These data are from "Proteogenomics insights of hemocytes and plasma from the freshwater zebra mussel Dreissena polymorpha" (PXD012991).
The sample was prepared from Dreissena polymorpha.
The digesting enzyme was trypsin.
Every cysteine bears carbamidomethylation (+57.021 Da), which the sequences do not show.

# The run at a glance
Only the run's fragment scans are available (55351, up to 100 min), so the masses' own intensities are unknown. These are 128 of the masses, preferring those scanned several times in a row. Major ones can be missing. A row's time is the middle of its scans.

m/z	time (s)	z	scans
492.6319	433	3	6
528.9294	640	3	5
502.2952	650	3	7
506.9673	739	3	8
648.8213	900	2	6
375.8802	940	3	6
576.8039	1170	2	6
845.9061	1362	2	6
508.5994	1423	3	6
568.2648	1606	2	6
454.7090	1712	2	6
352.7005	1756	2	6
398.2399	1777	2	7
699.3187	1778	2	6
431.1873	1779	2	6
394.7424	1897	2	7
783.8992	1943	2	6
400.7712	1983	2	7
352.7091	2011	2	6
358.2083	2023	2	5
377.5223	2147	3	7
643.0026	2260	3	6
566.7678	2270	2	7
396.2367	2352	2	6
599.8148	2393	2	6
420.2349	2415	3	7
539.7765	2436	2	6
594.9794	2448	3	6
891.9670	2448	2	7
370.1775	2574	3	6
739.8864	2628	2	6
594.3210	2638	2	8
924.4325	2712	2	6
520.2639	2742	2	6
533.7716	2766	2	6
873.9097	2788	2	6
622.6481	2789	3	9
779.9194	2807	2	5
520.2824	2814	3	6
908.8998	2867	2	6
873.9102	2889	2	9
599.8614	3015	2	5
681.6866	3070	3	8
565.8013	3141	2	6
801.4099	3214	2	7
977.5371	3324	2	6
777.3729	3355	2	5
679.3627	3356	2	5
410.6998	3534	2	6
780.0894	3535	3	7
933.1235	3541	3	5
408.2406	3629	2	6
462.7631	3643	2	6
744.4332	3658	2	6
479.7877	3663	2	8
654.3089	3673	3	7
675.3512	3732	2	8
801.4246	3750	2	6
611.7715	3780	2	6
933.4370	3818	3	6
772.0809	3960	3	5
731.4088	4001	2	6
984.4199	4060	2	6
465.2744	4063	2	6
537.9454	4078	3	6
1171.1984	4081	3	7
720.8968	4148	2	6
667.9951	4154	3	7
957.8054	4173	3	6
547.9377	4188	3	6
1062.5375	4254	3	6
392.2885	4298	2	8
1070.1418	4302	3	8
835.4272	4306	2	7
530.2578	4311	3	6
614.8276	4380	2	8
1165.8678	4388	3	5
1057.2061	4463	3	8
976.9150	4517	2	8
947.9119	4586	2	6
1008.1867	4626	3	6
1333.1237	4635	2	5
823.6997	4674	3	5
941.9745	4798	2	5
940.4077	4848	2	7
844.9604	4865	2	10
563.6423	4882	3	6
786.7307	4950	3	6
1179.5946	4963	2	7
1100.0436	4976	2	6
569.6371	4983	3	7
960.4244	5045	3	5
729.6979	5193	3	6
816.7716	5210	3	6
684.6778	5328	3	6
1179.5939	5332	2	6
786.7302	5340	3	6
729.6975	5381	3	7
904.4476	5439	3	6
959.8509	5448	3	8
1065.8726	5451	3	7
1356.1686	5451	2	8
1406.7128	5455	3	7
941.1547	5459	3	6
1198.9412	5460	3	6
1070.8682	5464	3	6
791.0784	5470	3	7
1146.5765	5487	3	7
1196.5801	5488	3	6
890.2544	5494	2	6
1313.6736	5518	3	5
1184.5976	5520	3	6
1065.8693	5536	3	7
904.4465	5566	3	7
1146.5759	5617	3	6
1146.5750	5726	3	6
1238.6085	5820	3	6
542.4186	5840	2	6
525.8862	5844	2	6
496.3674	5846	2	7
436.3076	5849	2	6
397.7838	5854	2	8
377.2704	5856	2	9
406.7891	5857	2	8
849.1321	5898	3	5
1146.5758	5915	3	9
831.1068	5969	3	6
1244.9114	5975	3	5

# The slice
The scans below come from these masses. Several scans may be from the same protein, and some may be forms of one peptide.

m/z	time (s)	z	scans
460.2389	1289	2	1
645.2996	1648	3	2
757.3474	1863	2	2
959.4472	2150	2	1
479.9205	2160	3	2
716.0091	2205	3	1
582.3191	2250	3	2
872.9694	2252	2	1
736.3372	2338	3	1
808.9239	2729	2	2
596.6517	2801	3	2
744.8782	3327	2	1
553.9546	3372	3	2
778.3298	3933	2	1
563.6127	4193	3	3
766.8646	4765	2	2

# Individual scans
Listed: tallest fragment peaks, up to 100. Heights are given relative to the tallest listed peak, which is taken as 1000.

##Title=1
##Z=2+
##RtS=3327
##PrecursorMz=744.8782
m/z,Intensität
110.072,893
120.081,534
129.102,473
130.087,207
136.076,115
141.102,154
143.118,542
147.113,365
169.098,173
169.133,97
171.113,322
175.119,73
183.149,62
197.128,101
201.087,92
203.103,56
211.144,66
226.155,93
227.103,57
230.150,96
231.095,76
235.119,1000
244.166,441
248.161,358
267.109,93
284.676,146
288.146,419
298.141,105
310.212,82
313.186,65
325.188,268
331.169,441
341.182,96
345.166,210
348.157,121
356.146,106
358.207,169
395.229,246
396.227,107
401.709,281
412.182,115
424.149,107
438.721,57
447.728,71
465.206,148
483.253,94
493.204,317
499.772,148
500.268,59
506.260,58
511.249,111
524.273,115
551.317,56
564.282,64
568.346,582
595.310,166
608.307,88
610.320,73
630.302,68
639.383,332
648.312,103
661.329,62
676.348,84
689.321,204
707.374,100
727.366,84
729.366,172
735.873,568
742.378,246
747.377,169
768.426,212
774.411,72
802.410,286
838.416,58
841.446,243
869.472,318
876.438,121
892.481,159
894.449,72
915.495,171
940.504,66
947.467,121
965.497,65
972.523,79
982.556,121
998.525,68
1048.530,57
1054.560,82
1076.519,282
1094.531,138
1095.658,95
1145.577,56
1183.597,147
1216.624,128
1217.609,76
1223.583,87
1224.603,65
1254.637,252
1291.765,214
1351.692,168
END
Peak annotations: 235.119 b2, 110.072 imm. H, 735.873 prec-H2O++, 120.081 imm. F, 129.102 y1-H2O, 288.146 b3-H2O, 147.113 y1, 248.161 y2, 1076.519 b10-H2O, 1254.637 y11, 395.229 y3, 742.378 y6, 841.446 y7, 130.087 y1-NH3, 169.098 PA internal, 729.366 b7-H2O, 747.377 b7, 1351.692 y12, 595.310 y5, 141.102 PA-CO internal, 1183.597 y10, 1094.531 b10, 947.467 b9-H2O, 348.157 FAE internal, 876.438 b8-H2O, 524.273 y4, 412.182 PAEN internal, 511.249 PAENV internal, 298.141 PAE internal, 648.312 b6, 230.150 y2-H2O, 201.087 AE internal, 1223.583 b11-H2O, 676.348 y12++, 1054.560 y9, 610.320 PAENVV internal, 894.449 b8, 447.728 b8++, 630.302 b6-H2O, 313.186 NVV internal, 506.260 y4-H2O, 438.721 b8-H2O++
Top hit: HPAENVVFAEFTK, probability 0.99

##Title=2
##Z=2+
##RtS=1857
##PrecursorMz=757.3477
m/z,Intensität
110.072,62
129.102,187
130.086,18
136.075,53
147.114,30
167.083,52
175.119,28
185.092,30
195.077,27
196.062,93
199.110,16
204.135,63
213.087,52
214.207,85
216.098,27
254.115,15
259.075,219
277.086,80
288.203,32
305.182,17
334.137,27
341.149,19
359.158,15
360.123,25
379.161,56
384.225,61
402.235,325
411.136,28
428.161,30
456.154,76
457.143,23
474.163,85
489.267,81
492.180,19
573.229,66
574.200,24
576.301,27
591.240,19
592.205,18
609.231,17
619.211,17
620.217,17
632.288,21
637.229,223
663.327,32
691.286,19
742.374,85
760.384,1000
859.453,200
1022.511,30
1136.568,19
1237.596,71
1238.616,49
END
Peak annotations: 760.384 y8, 402.235 y4, 637.229 b5-H2O, 259.075 b2-H2O, 859.453 y9, 129.102 y1-H2O, 742.374 y8-H2O, 474.163 b4-H2O, 489.267 y5, 277.086 b2, 1237.596 y12, 204.135 y2, 384.225 y4-H2O, 379.161 TNY internal, 136.075 imm. Y, 213.087 b2-CH4SO, 167.083 PS-H2O internal, 663.327 y7, 185.092 PS internal, 147.114 y1, 1022.511 y10, 216.098 TN internal, 576.301 y6, 360.123 b3-H2O, 1136.568 y11, 492.180 b4, 591.240 b5-CH4SO, 130.086 y1-NH3, 305.182 y3, 199.110 PT internal, 359.158 PSSS internal
Top hit: EM[Oxidation]TNYVPSSSPTGK, probability 0.99

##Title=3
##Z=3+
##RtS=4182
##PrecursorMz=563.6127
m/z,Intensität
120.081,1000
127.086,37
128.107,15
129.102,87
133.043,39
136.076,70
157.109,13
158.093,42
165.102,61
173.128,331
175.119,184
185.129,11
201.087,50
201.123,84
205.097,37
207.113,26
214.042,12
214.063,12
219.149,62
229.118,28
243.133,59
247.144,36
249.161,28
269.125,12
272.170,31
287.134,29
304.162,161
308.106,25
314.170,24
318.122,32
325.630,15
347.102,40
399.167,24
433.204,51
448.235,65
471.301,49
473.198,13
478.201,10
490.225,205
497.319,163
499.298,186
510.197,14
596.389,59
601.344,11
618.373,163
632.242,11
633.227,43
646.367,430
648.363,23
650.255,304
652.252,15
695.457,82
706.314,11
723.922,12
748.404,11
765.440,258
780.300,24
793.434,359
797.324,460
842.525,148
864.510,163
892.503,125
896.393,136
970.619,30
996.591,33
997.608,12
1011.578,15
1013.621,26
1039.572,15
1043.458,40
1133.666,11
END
Peak annotations: 120.081 imm. F, 797.324 y6, 646.367 b6, 793.434 b7, 173.128 LS-CO internal, 650.255 y5, 765.440 a7, 490.225 y4, 499.298 b5, 175.119 y1, 618.373 a6, 864.510 a8, 304.162 y2, 896.393 y7, 892.503 b8, 201.123 LS internal, 219.149 FV-CO internal, 433.204 y3, 471.301 a5, 633.227 y5-NH3, 158.093 y1-NH3, 347.102 CGE internal, 1043.458 y8, 133.043 imm. C(cam), 247.144 FV internal, 287.134 y2-NH3, 308.106 FC internal, 780.300 y6-NH3, 399.167 y6++, 1039.572 b9, 325.630 y5++, 1011.578 a9, 157.109 y1-H2O, 473.198 y4-NH3, 632.242 y5-H2O, 185.129 AL internal
Top hit: RALSAFFVFCGEER, probability 0.99

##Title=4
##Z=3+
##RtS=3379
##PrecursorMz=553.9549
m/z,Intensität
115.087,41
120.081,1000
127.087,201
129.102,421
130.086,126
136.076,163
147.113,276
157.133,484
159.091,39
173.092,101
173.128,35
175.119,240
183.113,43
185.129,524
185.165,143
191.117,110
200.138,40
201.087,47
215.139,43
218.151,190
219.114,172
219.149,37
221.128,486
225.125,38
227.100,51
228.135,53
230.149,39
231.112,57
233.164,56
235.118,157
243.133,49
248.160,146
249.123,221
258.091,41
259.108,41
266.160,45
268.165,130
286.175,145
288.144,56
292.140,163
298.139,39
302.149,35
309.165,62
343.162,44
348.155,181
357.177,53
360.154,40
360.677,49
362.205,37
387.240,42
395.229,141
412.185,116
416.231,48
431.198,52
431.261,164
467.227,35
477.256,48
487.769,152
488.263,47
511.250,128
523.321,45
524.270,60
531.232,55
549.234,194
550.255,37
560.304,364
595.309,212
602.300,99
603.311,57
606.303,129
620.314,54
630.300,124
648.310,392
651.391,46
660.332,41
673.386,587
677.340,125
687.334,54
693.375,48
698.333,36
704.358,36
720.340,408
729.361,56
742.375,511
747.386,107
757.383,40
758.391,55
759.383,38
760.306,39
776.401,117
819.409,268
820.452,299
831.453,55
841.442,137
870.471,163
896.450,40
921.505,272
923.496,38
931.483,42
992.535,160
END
Compared with scan 1, the neutral mass is about 171.10 Da heavier. Recurring here: that scan's y1, y2, y3, y4, y5, y6 and y7. Moved by the same mass: that scan's b6 to 819.409 (b7 here).
Peak annotations: 120.081 imm. F, 742.375 y6, 129.102 y1-H2O, 720.340 b6, 147.113 y1, 819.409 b7, 595.309 y5, 348.155 FAE internal, 292.140 b2-NH3, 248.160 y2, 395.229 y3, 841.442 y7, 606.303 b5, 511.250 PAENV internal, 130.086 y1-NH3, 412.185 PAEN internal, 309.165 b2, 524.270 y4, 360.677 b6++, 477.256 b4, 343.162 ENV internal, 757.383 b13++, 298.139 PAE internal, 230.149 y2-H2O, 923.496 y8-NH3, 698.333 b12-NH3++
Top hit: K[Carbamyl]HPAENVVFAEFTK, probability 0.90

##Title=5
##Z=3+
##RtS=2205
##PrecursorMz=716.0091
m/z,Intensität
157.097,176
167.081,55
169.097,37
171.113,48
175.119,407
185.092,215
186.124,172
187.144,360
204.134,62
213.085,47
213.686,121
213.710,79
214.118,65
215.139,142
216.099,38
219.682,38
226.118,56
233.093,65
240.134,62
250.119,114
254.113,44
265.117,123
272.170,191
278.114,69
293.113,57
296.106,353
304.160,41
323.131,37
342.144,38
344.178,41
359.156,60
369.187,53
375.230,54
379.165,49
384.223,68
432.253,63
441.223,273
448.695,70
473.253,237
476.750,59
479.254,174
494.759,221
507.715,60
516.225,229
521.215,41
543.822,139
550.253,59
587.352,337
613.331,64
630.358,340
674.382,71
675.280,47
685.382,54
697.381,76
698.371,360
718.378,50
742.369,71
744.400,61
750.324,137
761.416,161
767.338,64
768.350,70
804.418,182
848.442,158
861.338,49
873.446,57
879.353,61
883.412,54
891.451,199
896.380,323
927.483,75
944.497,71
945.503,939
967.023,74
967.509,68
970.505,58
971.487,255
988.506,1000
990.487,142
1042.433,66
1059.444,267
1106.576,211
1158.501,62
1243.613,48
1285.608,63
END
Peak annotations: 988.506 y10, 630.358 y6, 896.380 b7, 1059.444 b8, 971.487 y10-NH3, 494.759 y10++, 891.451 y9, 804.418 y8, 186.124 y2-H2O, 750.324 b13-NH3++, 265.117 a2, 448.695 b7++, 1042.433 b8-NH3, 613.331 y6-NH3, 432.253 y4, 204.134 y2, 1158.501 b9, 879.353 b7-NH3, 359.156 PSSS internal, 550.253 b4, 970.505 y10-H2O, 873.446 y9-H2O, 293.113 b2, 375.230 y3, 521.215 b8-H2O++
Top hit: YEKEMTNYVPSSSPTGK[Carbamyl]GK, probability 0.90

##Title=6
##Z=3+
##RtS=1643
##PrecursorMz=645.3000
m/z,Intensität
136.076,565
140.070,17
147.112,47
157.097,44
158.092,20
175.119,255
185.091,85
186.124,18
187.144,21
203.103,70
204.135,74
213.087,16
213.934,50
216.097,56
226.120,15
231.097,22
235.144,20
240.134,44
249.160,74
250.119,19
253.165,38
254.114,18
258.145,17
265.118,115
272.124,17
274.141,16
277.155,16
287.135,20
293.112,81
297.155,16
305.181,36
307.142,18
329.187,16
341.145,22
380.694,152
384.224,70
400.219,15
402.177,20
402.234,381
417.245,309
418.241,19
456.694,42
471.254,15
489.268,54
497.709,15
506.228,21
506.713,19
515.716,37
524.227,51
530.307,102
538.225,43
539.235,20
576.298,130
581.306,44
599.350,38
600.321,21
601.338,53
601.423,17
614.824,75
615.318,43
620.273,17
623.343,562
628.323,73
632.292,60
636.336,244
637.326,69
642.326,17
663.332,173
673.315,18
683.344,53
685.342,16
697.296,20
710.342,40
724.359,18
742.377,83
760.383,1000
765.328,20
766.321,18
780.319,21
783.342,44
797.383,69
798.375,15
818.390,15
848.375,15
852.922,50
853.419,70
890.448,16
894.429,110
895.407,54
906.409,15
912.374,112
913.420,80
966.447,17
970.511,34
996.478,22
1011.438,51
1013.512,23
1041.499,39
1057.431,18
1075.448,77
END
Relative to scan 2, the neutral mass is about 420.20 Da heavier. Shared peaks include scan 2's y1, y2, y3, y4, y5, y6, y7 and y8. Shifted by that mass: that scan's b2 to 697.296 (b5 here), b4 to 912.374 (b7 here).
Peak annotations: 760.383 y8, 136.076 imm. Y, 402.234 y4, 663.332 y7, 380.694 y8++, 576.298 y6, 265.118 a2, 912.374 b7, 185.091 PS internal, 742.377 y8-H2O, 293.112 b2, 1075.448 b8, 204.135 y2, 384.224 y4-H2O, 216.097 TN internal, 489.268 y5, 1011.438 b8-CH4SO, 147.112 y1, 240.134 EK-H2O internal, 157.097 PS-CO internal, 538.225 b8++, 456.694 b7++, 305.181 y3, 506.228 KEM[Oxidation]T internal, 780.319 b6-H2O, 697.296 b5, 186.124 y2-H2O, 254.114 PSS-H2O internal, 1057.431 b8-H2O, 258.145 EK internal, 272.124 PSS internal, 848.375 b7-CH4SO, 471.254 y5-H2O
Top hit: YEKEM[Oxidation]TNYVPSSSPTGK, probability 0.99

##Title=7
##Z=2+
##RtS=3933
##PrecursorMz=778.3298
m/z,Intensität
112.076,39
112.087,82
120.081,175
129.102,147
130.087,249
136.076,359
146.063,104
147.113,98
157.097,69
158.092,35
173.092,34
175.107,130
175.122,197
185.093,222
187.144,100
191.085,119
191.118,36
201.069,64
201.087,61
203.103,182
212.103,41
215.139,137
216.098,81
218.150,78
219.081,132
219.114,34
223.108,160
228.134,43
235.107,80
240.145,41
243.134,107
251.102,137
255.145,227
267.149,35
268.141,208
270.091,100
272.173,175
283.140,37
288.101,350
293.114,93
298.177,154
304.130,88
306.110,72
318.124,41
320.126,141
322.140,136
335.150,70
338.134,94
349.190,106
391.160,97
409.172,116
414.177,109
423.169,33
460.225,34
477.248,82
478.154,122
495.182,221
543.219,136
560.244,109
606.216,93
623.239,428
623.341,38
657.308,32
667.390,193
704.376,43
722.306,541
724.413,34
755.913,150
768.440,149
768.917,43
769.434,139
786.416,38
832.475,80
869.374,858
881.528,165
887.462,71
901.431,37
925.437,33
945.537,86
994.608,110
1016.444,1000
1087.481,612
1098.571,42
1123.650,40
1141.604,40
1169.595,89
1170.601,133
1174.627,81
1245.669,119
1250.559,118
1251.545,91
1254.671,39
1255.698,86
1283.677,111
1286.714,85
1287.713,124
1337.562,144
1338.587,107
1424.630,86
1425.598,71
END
Peak annotations: 1016.444 y7, 869.374 y6, 1087.481 y8, 722.306 y5, 623.239 y4, 136.076 imm. Y, 288.101 b3-H2O, 495.182 y3, 175.122 y1, 120.081 imm. F, 223.108 SY-CO internal, 1337.562 y10, 320.126 SSY-H2O internal, 251.102 SY internal, 322.140 SYA internal, 219.081 b2, 478.154 y3-NH3, 191.085 a2, 1250.559 y9, 409.172 SSYA internal, 338.134 SSY internal, 606.216 y4-NH3, 304.130 SYA-H2O internal, 1424.630 y11, 112.087 imm. R-NH3, 235.107 YA internal, 306.110 b3, 335.150 y2, 201.069 b2-H2O, 228.134 VQ internal, 318.124 y2-NH3, 191.118 AF-CO internal, 158.092 y1-NH3, 219.114 AF internal
Top hit: MSSYAFFVQCCR, probability 0.99
Looks chimeric with: TTLEAENTDLANDLKQVQMAK [z=3] - 147.113 y1, 203.103 b2, 218.150 y2, 349.190 y3, 477.248 y4, 704.376 y6, 832.475 y7, 1174.627 y10, 1245.669 y11

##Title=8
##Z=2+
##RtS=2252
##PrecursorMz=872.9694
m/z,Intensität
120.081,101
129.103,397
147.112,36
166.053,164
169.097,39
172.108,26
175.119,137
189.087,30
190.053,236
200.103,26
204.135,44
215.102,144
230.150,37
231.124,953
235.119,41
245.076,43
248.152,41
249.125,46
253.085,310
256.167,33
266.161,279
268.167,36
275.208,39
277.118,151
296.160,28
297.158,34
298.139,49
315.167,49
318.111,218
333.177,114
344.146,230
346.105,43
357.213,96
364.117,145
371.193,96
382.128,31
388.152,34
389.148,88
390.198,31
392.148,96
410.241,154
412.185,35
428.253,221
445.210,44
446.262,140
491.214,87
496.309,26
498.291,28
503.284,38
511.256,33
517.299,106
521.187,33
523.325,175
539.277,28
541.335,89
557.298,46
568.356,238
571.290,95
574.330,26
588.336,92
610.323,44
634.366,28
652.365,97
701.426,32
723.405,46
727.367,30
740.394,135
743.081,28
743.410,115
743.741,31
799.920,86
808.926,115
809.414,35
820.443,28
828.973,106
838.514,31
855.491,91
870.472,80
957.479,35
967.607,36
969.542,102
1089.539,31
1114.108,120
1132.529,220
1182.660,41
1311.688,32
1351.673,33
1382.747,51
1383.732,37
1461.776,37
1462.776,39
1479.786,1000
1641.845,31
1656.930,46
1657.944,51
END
Peak annotations: 1479.786 y13, 129.103 y1-H2O, 266.161 b2, 523.325 y4, 740.394 y13++, 808.926 y14++, 969.542 y8, 120.081 imm. F, 652.365 y5, 799.920 b14++, 870.472 y7, 298.139 PAE internal, 723.405 y6, 610.323 PAENVV internal, 1182.660 y10, 248.152 b2-H2O, 1462.776 y13-H2O isotope, 275.208 y2, 1461.776 y13-H2O, 147.112 y1, 412.185 PAEN internal, 1351.673 b12-H2O, 1311.688 y11, 727.367 b13-NH3++
Top hit: KHPAENVVFAEFTKK, probability 0.99

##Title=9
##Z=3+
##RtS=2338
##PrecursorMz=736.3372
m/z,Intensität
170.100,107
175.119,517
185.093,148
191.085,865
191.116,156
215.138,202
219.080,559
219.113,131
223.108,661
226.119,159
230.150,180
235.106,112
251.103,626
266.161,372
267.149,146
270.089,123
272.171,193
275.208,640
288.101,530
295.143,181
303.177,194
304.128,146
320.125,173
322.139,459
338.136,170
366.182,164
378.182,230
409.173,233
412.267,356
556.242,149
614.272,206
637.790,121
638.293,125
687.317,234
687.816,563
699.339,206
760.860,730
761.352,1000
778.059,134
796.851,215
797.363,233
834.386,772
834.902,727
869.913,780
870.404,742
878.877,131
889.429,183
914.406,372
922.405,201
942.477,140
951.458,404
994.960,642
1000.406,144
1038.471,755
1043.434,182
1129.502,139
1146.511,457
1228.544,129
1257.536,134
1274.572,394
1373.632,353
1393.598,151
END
Compared with scan 7, this peptide measures about 651.34 Da heavier. Recurring here: scan 7's b2. Shifted by that mass: scan 7's y3 to 1146.511 (y8 here), y4 to 1274.572 (y9 here), y5 to 1373.632 (y10 here).
Peak annotations: 191.085 a2, 869.913 y13++, 834.386 y12++, 1038.471 y16++, 760.860 y11++, 223.108 SY-CO internal, 994.960 y15++, 275.208 y2, 251.103 SY internal, 219.080 b2, 288.101 b3-H2O, 322.139 SYA internal, 1146.511 y8, 951.458 y14++, 1274.572 y9, 266.161 HK internal, 412.267 y3, 1373.632 y10, 687.317 y10++, 409.173 SSYA internal, 295.143 FF internal, 320.125 SSY-H2O internal, 338.136 SSY internal, 366.182 AFF internal, 304.128 SYA-H2O internal, 267.149 FF-CO internal, 1129.502 y8-NH3, 1257.536 y9-NH3, 219.113 AF internal, 638.293 y9++ isotope, 637.790 y9++, 235.106 YA internal
Top hit: MSSYAFFVQCCREEHKK, probability 0.90

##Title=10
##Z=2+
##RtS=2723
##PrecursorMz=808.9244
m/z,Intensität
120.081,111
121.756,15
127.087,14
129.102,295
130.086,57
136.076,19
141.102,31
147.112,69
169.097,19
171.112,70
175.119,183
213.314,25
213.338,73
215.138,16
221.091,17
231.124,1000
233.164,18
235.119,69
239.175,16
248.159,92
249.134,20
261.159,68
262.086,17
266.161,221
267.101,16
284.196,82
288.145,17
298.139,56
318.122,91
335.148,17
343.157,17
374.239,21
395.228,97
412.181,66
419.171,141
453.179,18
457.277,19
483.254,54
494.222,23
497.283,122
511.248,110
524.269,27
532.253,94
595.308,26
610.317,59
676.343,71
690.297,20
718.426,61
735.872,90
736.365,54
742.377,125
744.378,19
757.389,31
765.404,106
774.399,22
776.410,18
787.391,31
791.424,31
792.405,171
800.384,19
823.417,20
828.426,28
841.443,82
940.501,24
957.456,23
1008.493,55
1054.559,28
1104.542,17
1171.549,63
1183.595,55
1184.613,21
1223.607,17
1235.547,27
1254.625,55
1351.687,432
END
Against scan 4, the neutral mass is about 43.01 Da lighter. Shared peaks include scan 4's y1, y2, y3, y4, y5, y6 and y7. Moved by the same mass, divided by the ion's charge: that scan's b2 to 266.161, b7 to 776.410, b13++ to 735.872.
Peak annotations: 1351.687 y12, 129.102 y1-H2O, 266.161 b2, 742.377 y6, 120.081 imm. F, 511.248 PAENV internal, 395.228 y3, 248.159 y2, 735.872 b13++, 841.443 y7, 676.343 y12++, 147.112 y1, 412.181 PAEN internal, 610.317 PAENVV internal, 130.086 y1-NH3, 298.139 PAE internal, 1183.595 y10, 1254.625 y11, 736.365 y13-NH3++, 1054.559 y9, 524.269 y4, 595.308 y5, 940.501 y8, 249.134 b2-NH3, 776.410 b7
Top hit: KHPAENVVFAEFTK, probability 0.99

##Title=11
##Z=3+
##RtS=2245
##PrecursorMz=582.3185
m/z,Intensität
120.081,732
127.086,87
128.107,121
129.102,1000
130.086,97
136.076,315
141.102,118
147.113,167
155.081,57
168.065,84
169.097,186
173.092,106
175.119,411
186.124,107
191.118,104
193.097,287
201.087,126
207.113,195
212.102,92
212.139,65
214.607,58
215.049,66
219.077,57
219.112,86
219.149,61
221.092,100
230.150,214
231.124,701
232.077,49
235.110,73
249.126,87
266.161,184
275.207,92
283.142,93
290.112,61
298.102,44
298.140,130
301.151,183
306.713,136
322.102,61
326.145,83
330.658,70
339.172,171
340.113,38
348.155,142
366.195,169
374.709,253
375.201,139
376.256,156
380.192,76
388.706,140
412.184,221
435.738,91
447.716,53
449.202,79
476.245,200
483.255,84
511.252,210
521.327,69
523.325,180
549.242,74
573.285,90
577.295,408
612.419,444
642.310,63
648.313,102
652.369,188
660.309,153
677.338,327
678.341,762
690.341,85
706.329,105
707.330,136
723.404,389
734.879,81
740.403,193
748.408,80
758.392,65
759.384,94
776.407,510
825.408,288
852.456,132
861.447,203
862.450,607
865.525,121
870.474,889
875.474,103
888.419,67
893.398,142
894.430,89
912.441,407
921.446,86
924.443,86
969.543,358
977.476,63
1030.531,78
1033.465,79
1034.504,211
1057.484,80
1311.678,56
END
The same neutral mass as scan 8, in a different charge state and at about the same time. Shared peaks include that scan's y1, y2, y4, y5, y6, y7, y8 and y13++.
Peak annotations: 129.102 y1-H2O, 870.474 y7, 120.081 imm. F, 776.407 b7, 723.404 y6, 969.543 y8, 677.338 b6, 412.184 PAEN internal, 511.252 PAENV internal, 740.403 y13++, 652.369 y5, 266.161 b2, 523.325 y4, 339.172 b6++, 147.113 y1, 376.256 y3, 660.309 b6-NH3, 348.155 FAE internal, 388.706 b7++, 852.456 y7-H2O, 298.140 PAE internal, 875.474 b8, 130.086 y1-NH3, 759.384 b7-NH3, 275.207 y2, 435.738 y7++, 748.408 a7, 449.202 AEFT internal, 380.192 b7-NH3++, 330.658 b6-NH3++, 758.392 b7-H2O
Top hit: KHPAENVVFAEFTKK, probability 0.99

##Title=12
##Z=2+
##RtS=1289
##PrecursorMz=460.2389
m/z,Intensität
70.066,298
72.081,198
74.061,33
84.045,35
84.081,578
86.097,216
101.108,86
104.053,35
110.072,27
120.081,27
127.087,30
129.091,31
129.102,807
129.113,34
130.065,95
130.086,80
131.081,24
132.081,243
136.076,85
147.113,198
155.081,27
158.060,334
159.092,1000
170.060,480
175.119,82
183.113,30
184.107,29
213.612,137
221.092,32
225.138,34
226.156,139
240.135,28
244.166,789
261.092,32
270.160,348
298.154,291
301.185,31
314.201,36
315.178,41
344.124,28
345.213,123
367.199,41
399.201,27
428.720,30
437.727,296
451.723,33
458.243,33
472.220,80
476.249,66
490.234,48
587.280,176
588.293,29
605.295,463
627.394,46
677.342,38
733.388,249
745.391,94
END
Peak annotations: 159.092 imm. W, 129.102 y1-H2O, 244.166 y2, 84.081 imm. K-NH3, 605.295 y5, 70.066 imm. P, 298.154 b2-NH3, 733.388 y6, 147.113 y1, 587.280 y5-H2O, 226.156 y2-H2O, 345.213 y3, 101.108 imm. K, 130.086 y1-NH3, 476.249 y4, 490.234 KEMT internal, 367.199 y6++, 315.178 b2, 104.053 imm. M, 84.045 imm. E-H2O, 74.061 imm. T, 451.723 prec-NH3++, 458.243 y4-H2O, 261.092 EM internal
Top hit: WKEMTPK, probability 0.99

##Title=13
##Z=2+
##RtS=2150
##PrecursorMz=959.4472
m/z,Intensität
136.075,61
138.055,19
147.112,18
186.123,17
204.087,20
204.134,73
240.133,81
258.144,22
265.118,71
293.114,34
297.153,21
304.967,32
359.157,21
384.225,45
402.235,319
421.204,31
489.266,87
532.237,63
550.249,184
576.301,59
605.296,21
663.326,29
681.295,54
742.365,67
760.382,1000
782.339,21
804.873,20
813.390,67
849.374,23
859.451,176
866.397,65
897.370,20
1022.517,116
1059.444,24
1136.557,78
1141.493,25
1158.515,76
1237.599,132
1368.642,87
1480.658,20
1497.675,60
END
Compared with scan 6, the neutral mass is about 16.00 Da lighter. Recurring here: scan 6's b2, y1, y2, y4, y5, y6, y7 and y8. Shifted by that mass: that scan's b5 to 681.295, b8 to 1059.444.
Peak annotations: 760.382 y8, 402.235 y4, 550.249 b4, 859.451 y9, 1237.599 y12, 1022.517 y10, 1368.642 y13, 489.266 y5, 240.133 EK-H2O internal, 1136.557 y11, 1158.515 b9, 204.134 y2, 265.118 a2, 742.365 y8-H2O, 813.390 y15++, 532.237 b4-H2O, 136.075 imm. Y, 1497.675 y14, 576.301 y6, 681.295 b5, 384.225 y4-H2O, 293.114 b2, 421.204 b3, 663.326 y7, 1141.493 b9-NH3, 1059.444 b8, 849.374 b15-NH3++, 258.144 EK internal, 782.339 b6, 359.157 PSSS internal, 1480.658 y14-NH3, 804.873 y15-NH3++, 147.112 y1, 186.123 y2-H2O
Top hit: YEKEMTNYVPSSSPTGK, probability 0.99

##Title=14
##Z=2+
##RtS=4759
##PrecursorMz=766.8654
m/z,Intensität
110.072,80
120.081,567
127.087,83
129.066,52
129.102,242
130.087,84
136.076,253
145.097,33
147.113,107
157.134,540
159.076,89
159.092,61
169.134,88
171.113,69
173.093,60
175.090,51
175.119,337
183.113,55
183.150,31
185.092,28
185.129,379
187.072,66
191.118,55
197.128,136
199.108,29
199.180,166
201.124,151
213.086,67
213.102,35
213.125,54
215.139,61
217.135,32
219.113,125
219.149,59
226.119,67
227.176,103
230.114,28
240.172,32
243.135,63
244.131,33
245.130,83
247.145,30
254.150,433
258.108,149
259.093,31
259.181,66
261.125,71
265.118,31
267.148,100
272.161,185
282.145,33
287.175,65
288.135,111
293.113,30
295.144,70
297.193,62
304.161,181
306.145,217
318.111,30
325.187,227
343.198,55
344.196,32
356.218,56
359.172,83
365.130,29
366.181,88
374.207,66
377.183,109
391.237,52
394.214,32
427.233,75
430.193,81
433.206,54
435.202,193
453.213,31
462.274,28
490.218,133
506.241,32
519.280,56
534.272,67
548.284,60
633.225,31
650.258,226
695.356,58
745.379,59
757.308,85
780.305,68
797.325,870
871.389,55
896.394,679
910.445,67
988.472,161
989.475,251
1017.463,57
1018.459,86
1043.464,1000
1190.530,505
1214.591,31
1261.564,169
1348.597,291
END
Compared with scan 3, this peptide measures about 156.10 Da lighter. Recurring here: scan 3's y1, y2, y3, y5, y6, y7 and y8. Moved by the same mass: scan 3's b5 to 343.198 (b4 here).
Peak annotations: 1043.464 y8, 797.325 y6, 896.394 y7, 120.081 imm. F, 157.134 a2, 1190.530 y9, 254.150 b3-H2O, 185.129 b2, 175.119 y1, 1348.597 y11, 325.187 b4-H2O, 650.258 y5, 306.145 SAF internal, 272.161 b3, 304.161 y2, 1261.564 y10, 201.124 LS internal, 219.113 AF internal, 288.135 SAF-H2O internal, 267.148 FF-CO internal, 159.076 SA internal, 366.181 AFF internal, 295.144 FF internal, 780.305 y6-NH3, 187.072 GE internal, 219.149 FV-CO internal, 343.198 b4, 183.113 LS-H2O internal, 191.118 AF-CO internal, 433.206 y3, 394.214 FFV internal, 259.093 EE internal, 633.225 y5-NH3, 453.213 SAFF internal, 247.145 FV internal, 365.130 FCG internal
Top hit: ALSAFFVFCGEER, probability 0.99

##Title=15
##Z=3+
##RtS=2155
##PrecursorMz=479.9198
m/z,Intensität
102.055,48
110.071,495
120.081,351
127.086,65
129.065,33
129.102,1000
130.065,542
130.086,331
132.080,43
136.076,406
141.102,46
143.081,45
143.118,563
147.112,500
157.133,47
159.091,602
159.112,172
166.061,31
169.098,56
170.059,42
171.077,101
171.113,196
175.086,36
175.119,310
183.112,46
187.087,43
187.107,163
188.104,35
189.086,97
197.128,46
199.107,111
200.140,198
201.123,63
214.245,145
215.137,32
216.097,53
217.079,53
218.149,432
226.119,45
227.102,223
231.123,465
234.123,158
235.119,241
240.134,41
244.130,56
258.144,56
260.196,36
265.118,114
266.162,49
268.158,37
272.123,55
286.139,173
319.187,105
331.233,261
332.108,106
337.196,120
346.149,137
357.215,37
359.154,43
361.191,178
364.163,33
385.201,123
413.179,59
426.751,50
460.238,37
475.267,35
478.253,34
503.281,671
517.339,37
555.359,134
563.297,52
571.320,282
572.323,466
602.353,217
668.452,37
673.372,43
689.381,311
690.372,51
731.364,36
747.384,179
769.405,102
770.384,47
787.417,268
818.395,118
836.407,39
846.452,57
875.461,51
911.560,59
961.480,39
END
Peak annotations: 129.102 y1-H2O, 503.281 y5, 159.091 imm. W, 147.112 y1, 110.071 imm. H, 218.149 y2, 130.086 y1-NH3, 689.381 y7, 331.233 y3, 602.353 y6, 200.140 b2, 286.139 GDI internal, 346.149 HPE-H2O internal, 337.196 b3, 818.395 b7-H2O, 319.187 b3-H2O, 201.123 y2-NH3, 413.179 PEW internal, 244.130 SVG internal, 272.123 VGD internal, 563.297 b5, 875.461 y8, 102.055 imm. E, 183.112 b2-NH3, 226.119 SVG-H2O internal, 359.154 SVGD internal, 836.407 b7, 731.364 b6-H2O, 364.163 HPE internal
Top hit: AKHPEWSVGDIAK, probability 0.99

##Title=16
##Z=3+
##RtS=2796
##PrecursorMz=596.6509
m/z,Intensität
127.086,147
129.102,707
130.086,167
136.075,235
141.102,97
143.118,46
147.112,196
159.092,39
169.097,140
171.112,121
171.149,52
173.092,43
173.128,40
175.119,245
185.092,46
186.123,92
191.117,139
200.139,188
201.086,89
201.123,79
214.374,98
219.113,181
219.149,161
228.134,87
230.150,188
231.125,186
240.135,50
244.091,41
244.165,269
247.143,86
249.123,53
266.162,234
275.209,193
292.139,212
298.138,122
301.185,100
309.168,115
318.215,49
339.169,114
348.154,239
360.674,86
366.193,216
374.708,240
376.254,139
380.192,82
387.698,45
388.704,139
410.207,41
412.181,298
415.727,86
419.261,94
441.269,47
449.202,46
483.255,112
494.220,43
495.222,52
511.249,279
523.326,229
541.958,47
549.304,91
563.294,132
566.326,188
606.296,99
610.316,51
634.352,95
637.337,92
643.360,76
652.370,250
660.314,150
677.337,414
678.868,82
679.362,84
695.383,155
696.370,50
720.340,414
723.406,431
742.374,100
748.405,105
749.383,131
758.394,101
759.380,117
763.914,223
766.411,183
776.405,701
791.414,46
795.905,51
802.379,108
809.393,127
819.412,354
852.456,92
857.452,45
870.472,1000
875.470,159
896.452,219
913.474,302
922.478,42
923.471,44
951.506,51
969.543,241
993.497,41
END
Compared with scan 11, the neutral mass is about 43.00 Da heavier. Shared peaks include that scan's b2, b6, b6++, b7, b7++, b8 and y1. Shifted by that mass: that scan's y3 to 419.261, y4 to 566.326, y6 to 766.411, y7 to 913.474.
Peak annotations: 129.102 y1-H2O, 776.405 b7, 677.337 b6, 913.474 y7, 412.181 PAEN internal, 511.249 PAENV internal, 374.708 y6-H2O++, 348.154 FAE internal, 266.162 b2, 896.452 y7-NH3, 147.112 y1, 566.326 y4, 766.411 y6, 130.086 y1-NH3, 875.470 b8, 695.383 y5, 660.314 b6-NH3, 388.704 b7++, 563.294 b5, 749.383 y6-NH3, 298.138 PAE internal, 759.380 b7-NH3, 339.169 b6++, 748.405 y6-H2O, 758.394 b7-H2O, 301.185 y2-NH3, 419.261 y3, 549.304 y4-NH3, 380.192 b7-NH3++, 495.222 FAEF internal, 610.316 PAENVV internal, 318.215 y2, 449.202 AEFT internal, 857.452 b8-H2O
Top hit: KHPAENVVFAEFTK[Carbamyl]K, probability 0.75 or K[Carbamyl]HPAENVVFAEFTKK, probability 0.15

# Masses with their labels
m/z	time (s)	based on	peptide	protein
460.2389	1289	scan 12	WKEMTPK	HMG box domain-containing protein (A0A9D4QPJ6)
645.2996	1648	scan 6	YEKEM[Oxidation]TNYVPSSSPTGK	HMG box domain-containing protein (A0A9D4QPJ6)
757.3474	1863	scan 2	EM[Oxidation]TNYVPSSSPTGK	HMG box domain-containing protein (A0A9D4QPJ6)
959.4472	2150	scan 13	YEKEMTNYVPSSSPTGK	HMG box domain-containing protein (A0A9D4QPJ6)
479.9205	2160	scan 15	AKHPEWSVGDIAK	HMG box domain-containing protein (A0A9D4QPJ6)
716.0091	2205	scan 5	YEKEMTNYVPSSSPTGK[Carbamyl]GK	HMG box domain-containing protein (A0A9D4QPJ6)
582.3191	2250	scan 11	KHPAENVVFAEFTKK	HMG box domain-containing protein (A0A9D4QPJ6)
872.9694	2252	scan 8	KHPAENVVFAEFTKK	HMG box domain-containing protein (A0A9D4QPJ6)
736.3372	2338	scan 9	MSSYAFFVQCCREEHKK	HMG box domain-containing protein (A0A9D4QPJ6)
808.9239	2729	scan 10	KHPAENVVFAEFTK	HMG box domain-containing protein (A0A9D4QPJ6)
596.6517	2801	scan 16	KHPAENVVFAEFTK[Carbamyl]K (site uncertain)	HMG box domain-containing protein (A0A9D4QPJ6)
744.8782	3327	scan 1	HPAENVVFAEFTK	HMG box domain-containing protein (A0A9D4QPJ6)
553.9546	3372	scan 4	K[Carbamyl]HPAENVVFAEFTK	HMG box domain-containing protein (A0A9D4QPJ6)
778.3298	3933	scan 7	MSSYAFFVQCCR	HMG box domain-containing protein (A0A9D4QPJ6)
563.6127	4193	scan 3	RALSAFFVFCGEER	HMG box domain-containing protein (A0A9D4QPJ6)
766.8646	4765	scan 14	ALSAFFVFCGEER	HMG box domain-containing protein (A0A9D4QPJ6)

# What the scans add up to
- Scans 1, 2, 3, 4, 5, 6, 7, 8, 9, 10, 11, 12, 13, 14, 15 and 16: 12 peptides of HMG box domain-containing protein (DPMN_112028, A0A9D4QPJ6). These scans cover residues 12-43, 48-54, 70-88, 99-112 and 117-129 of its 205 residues.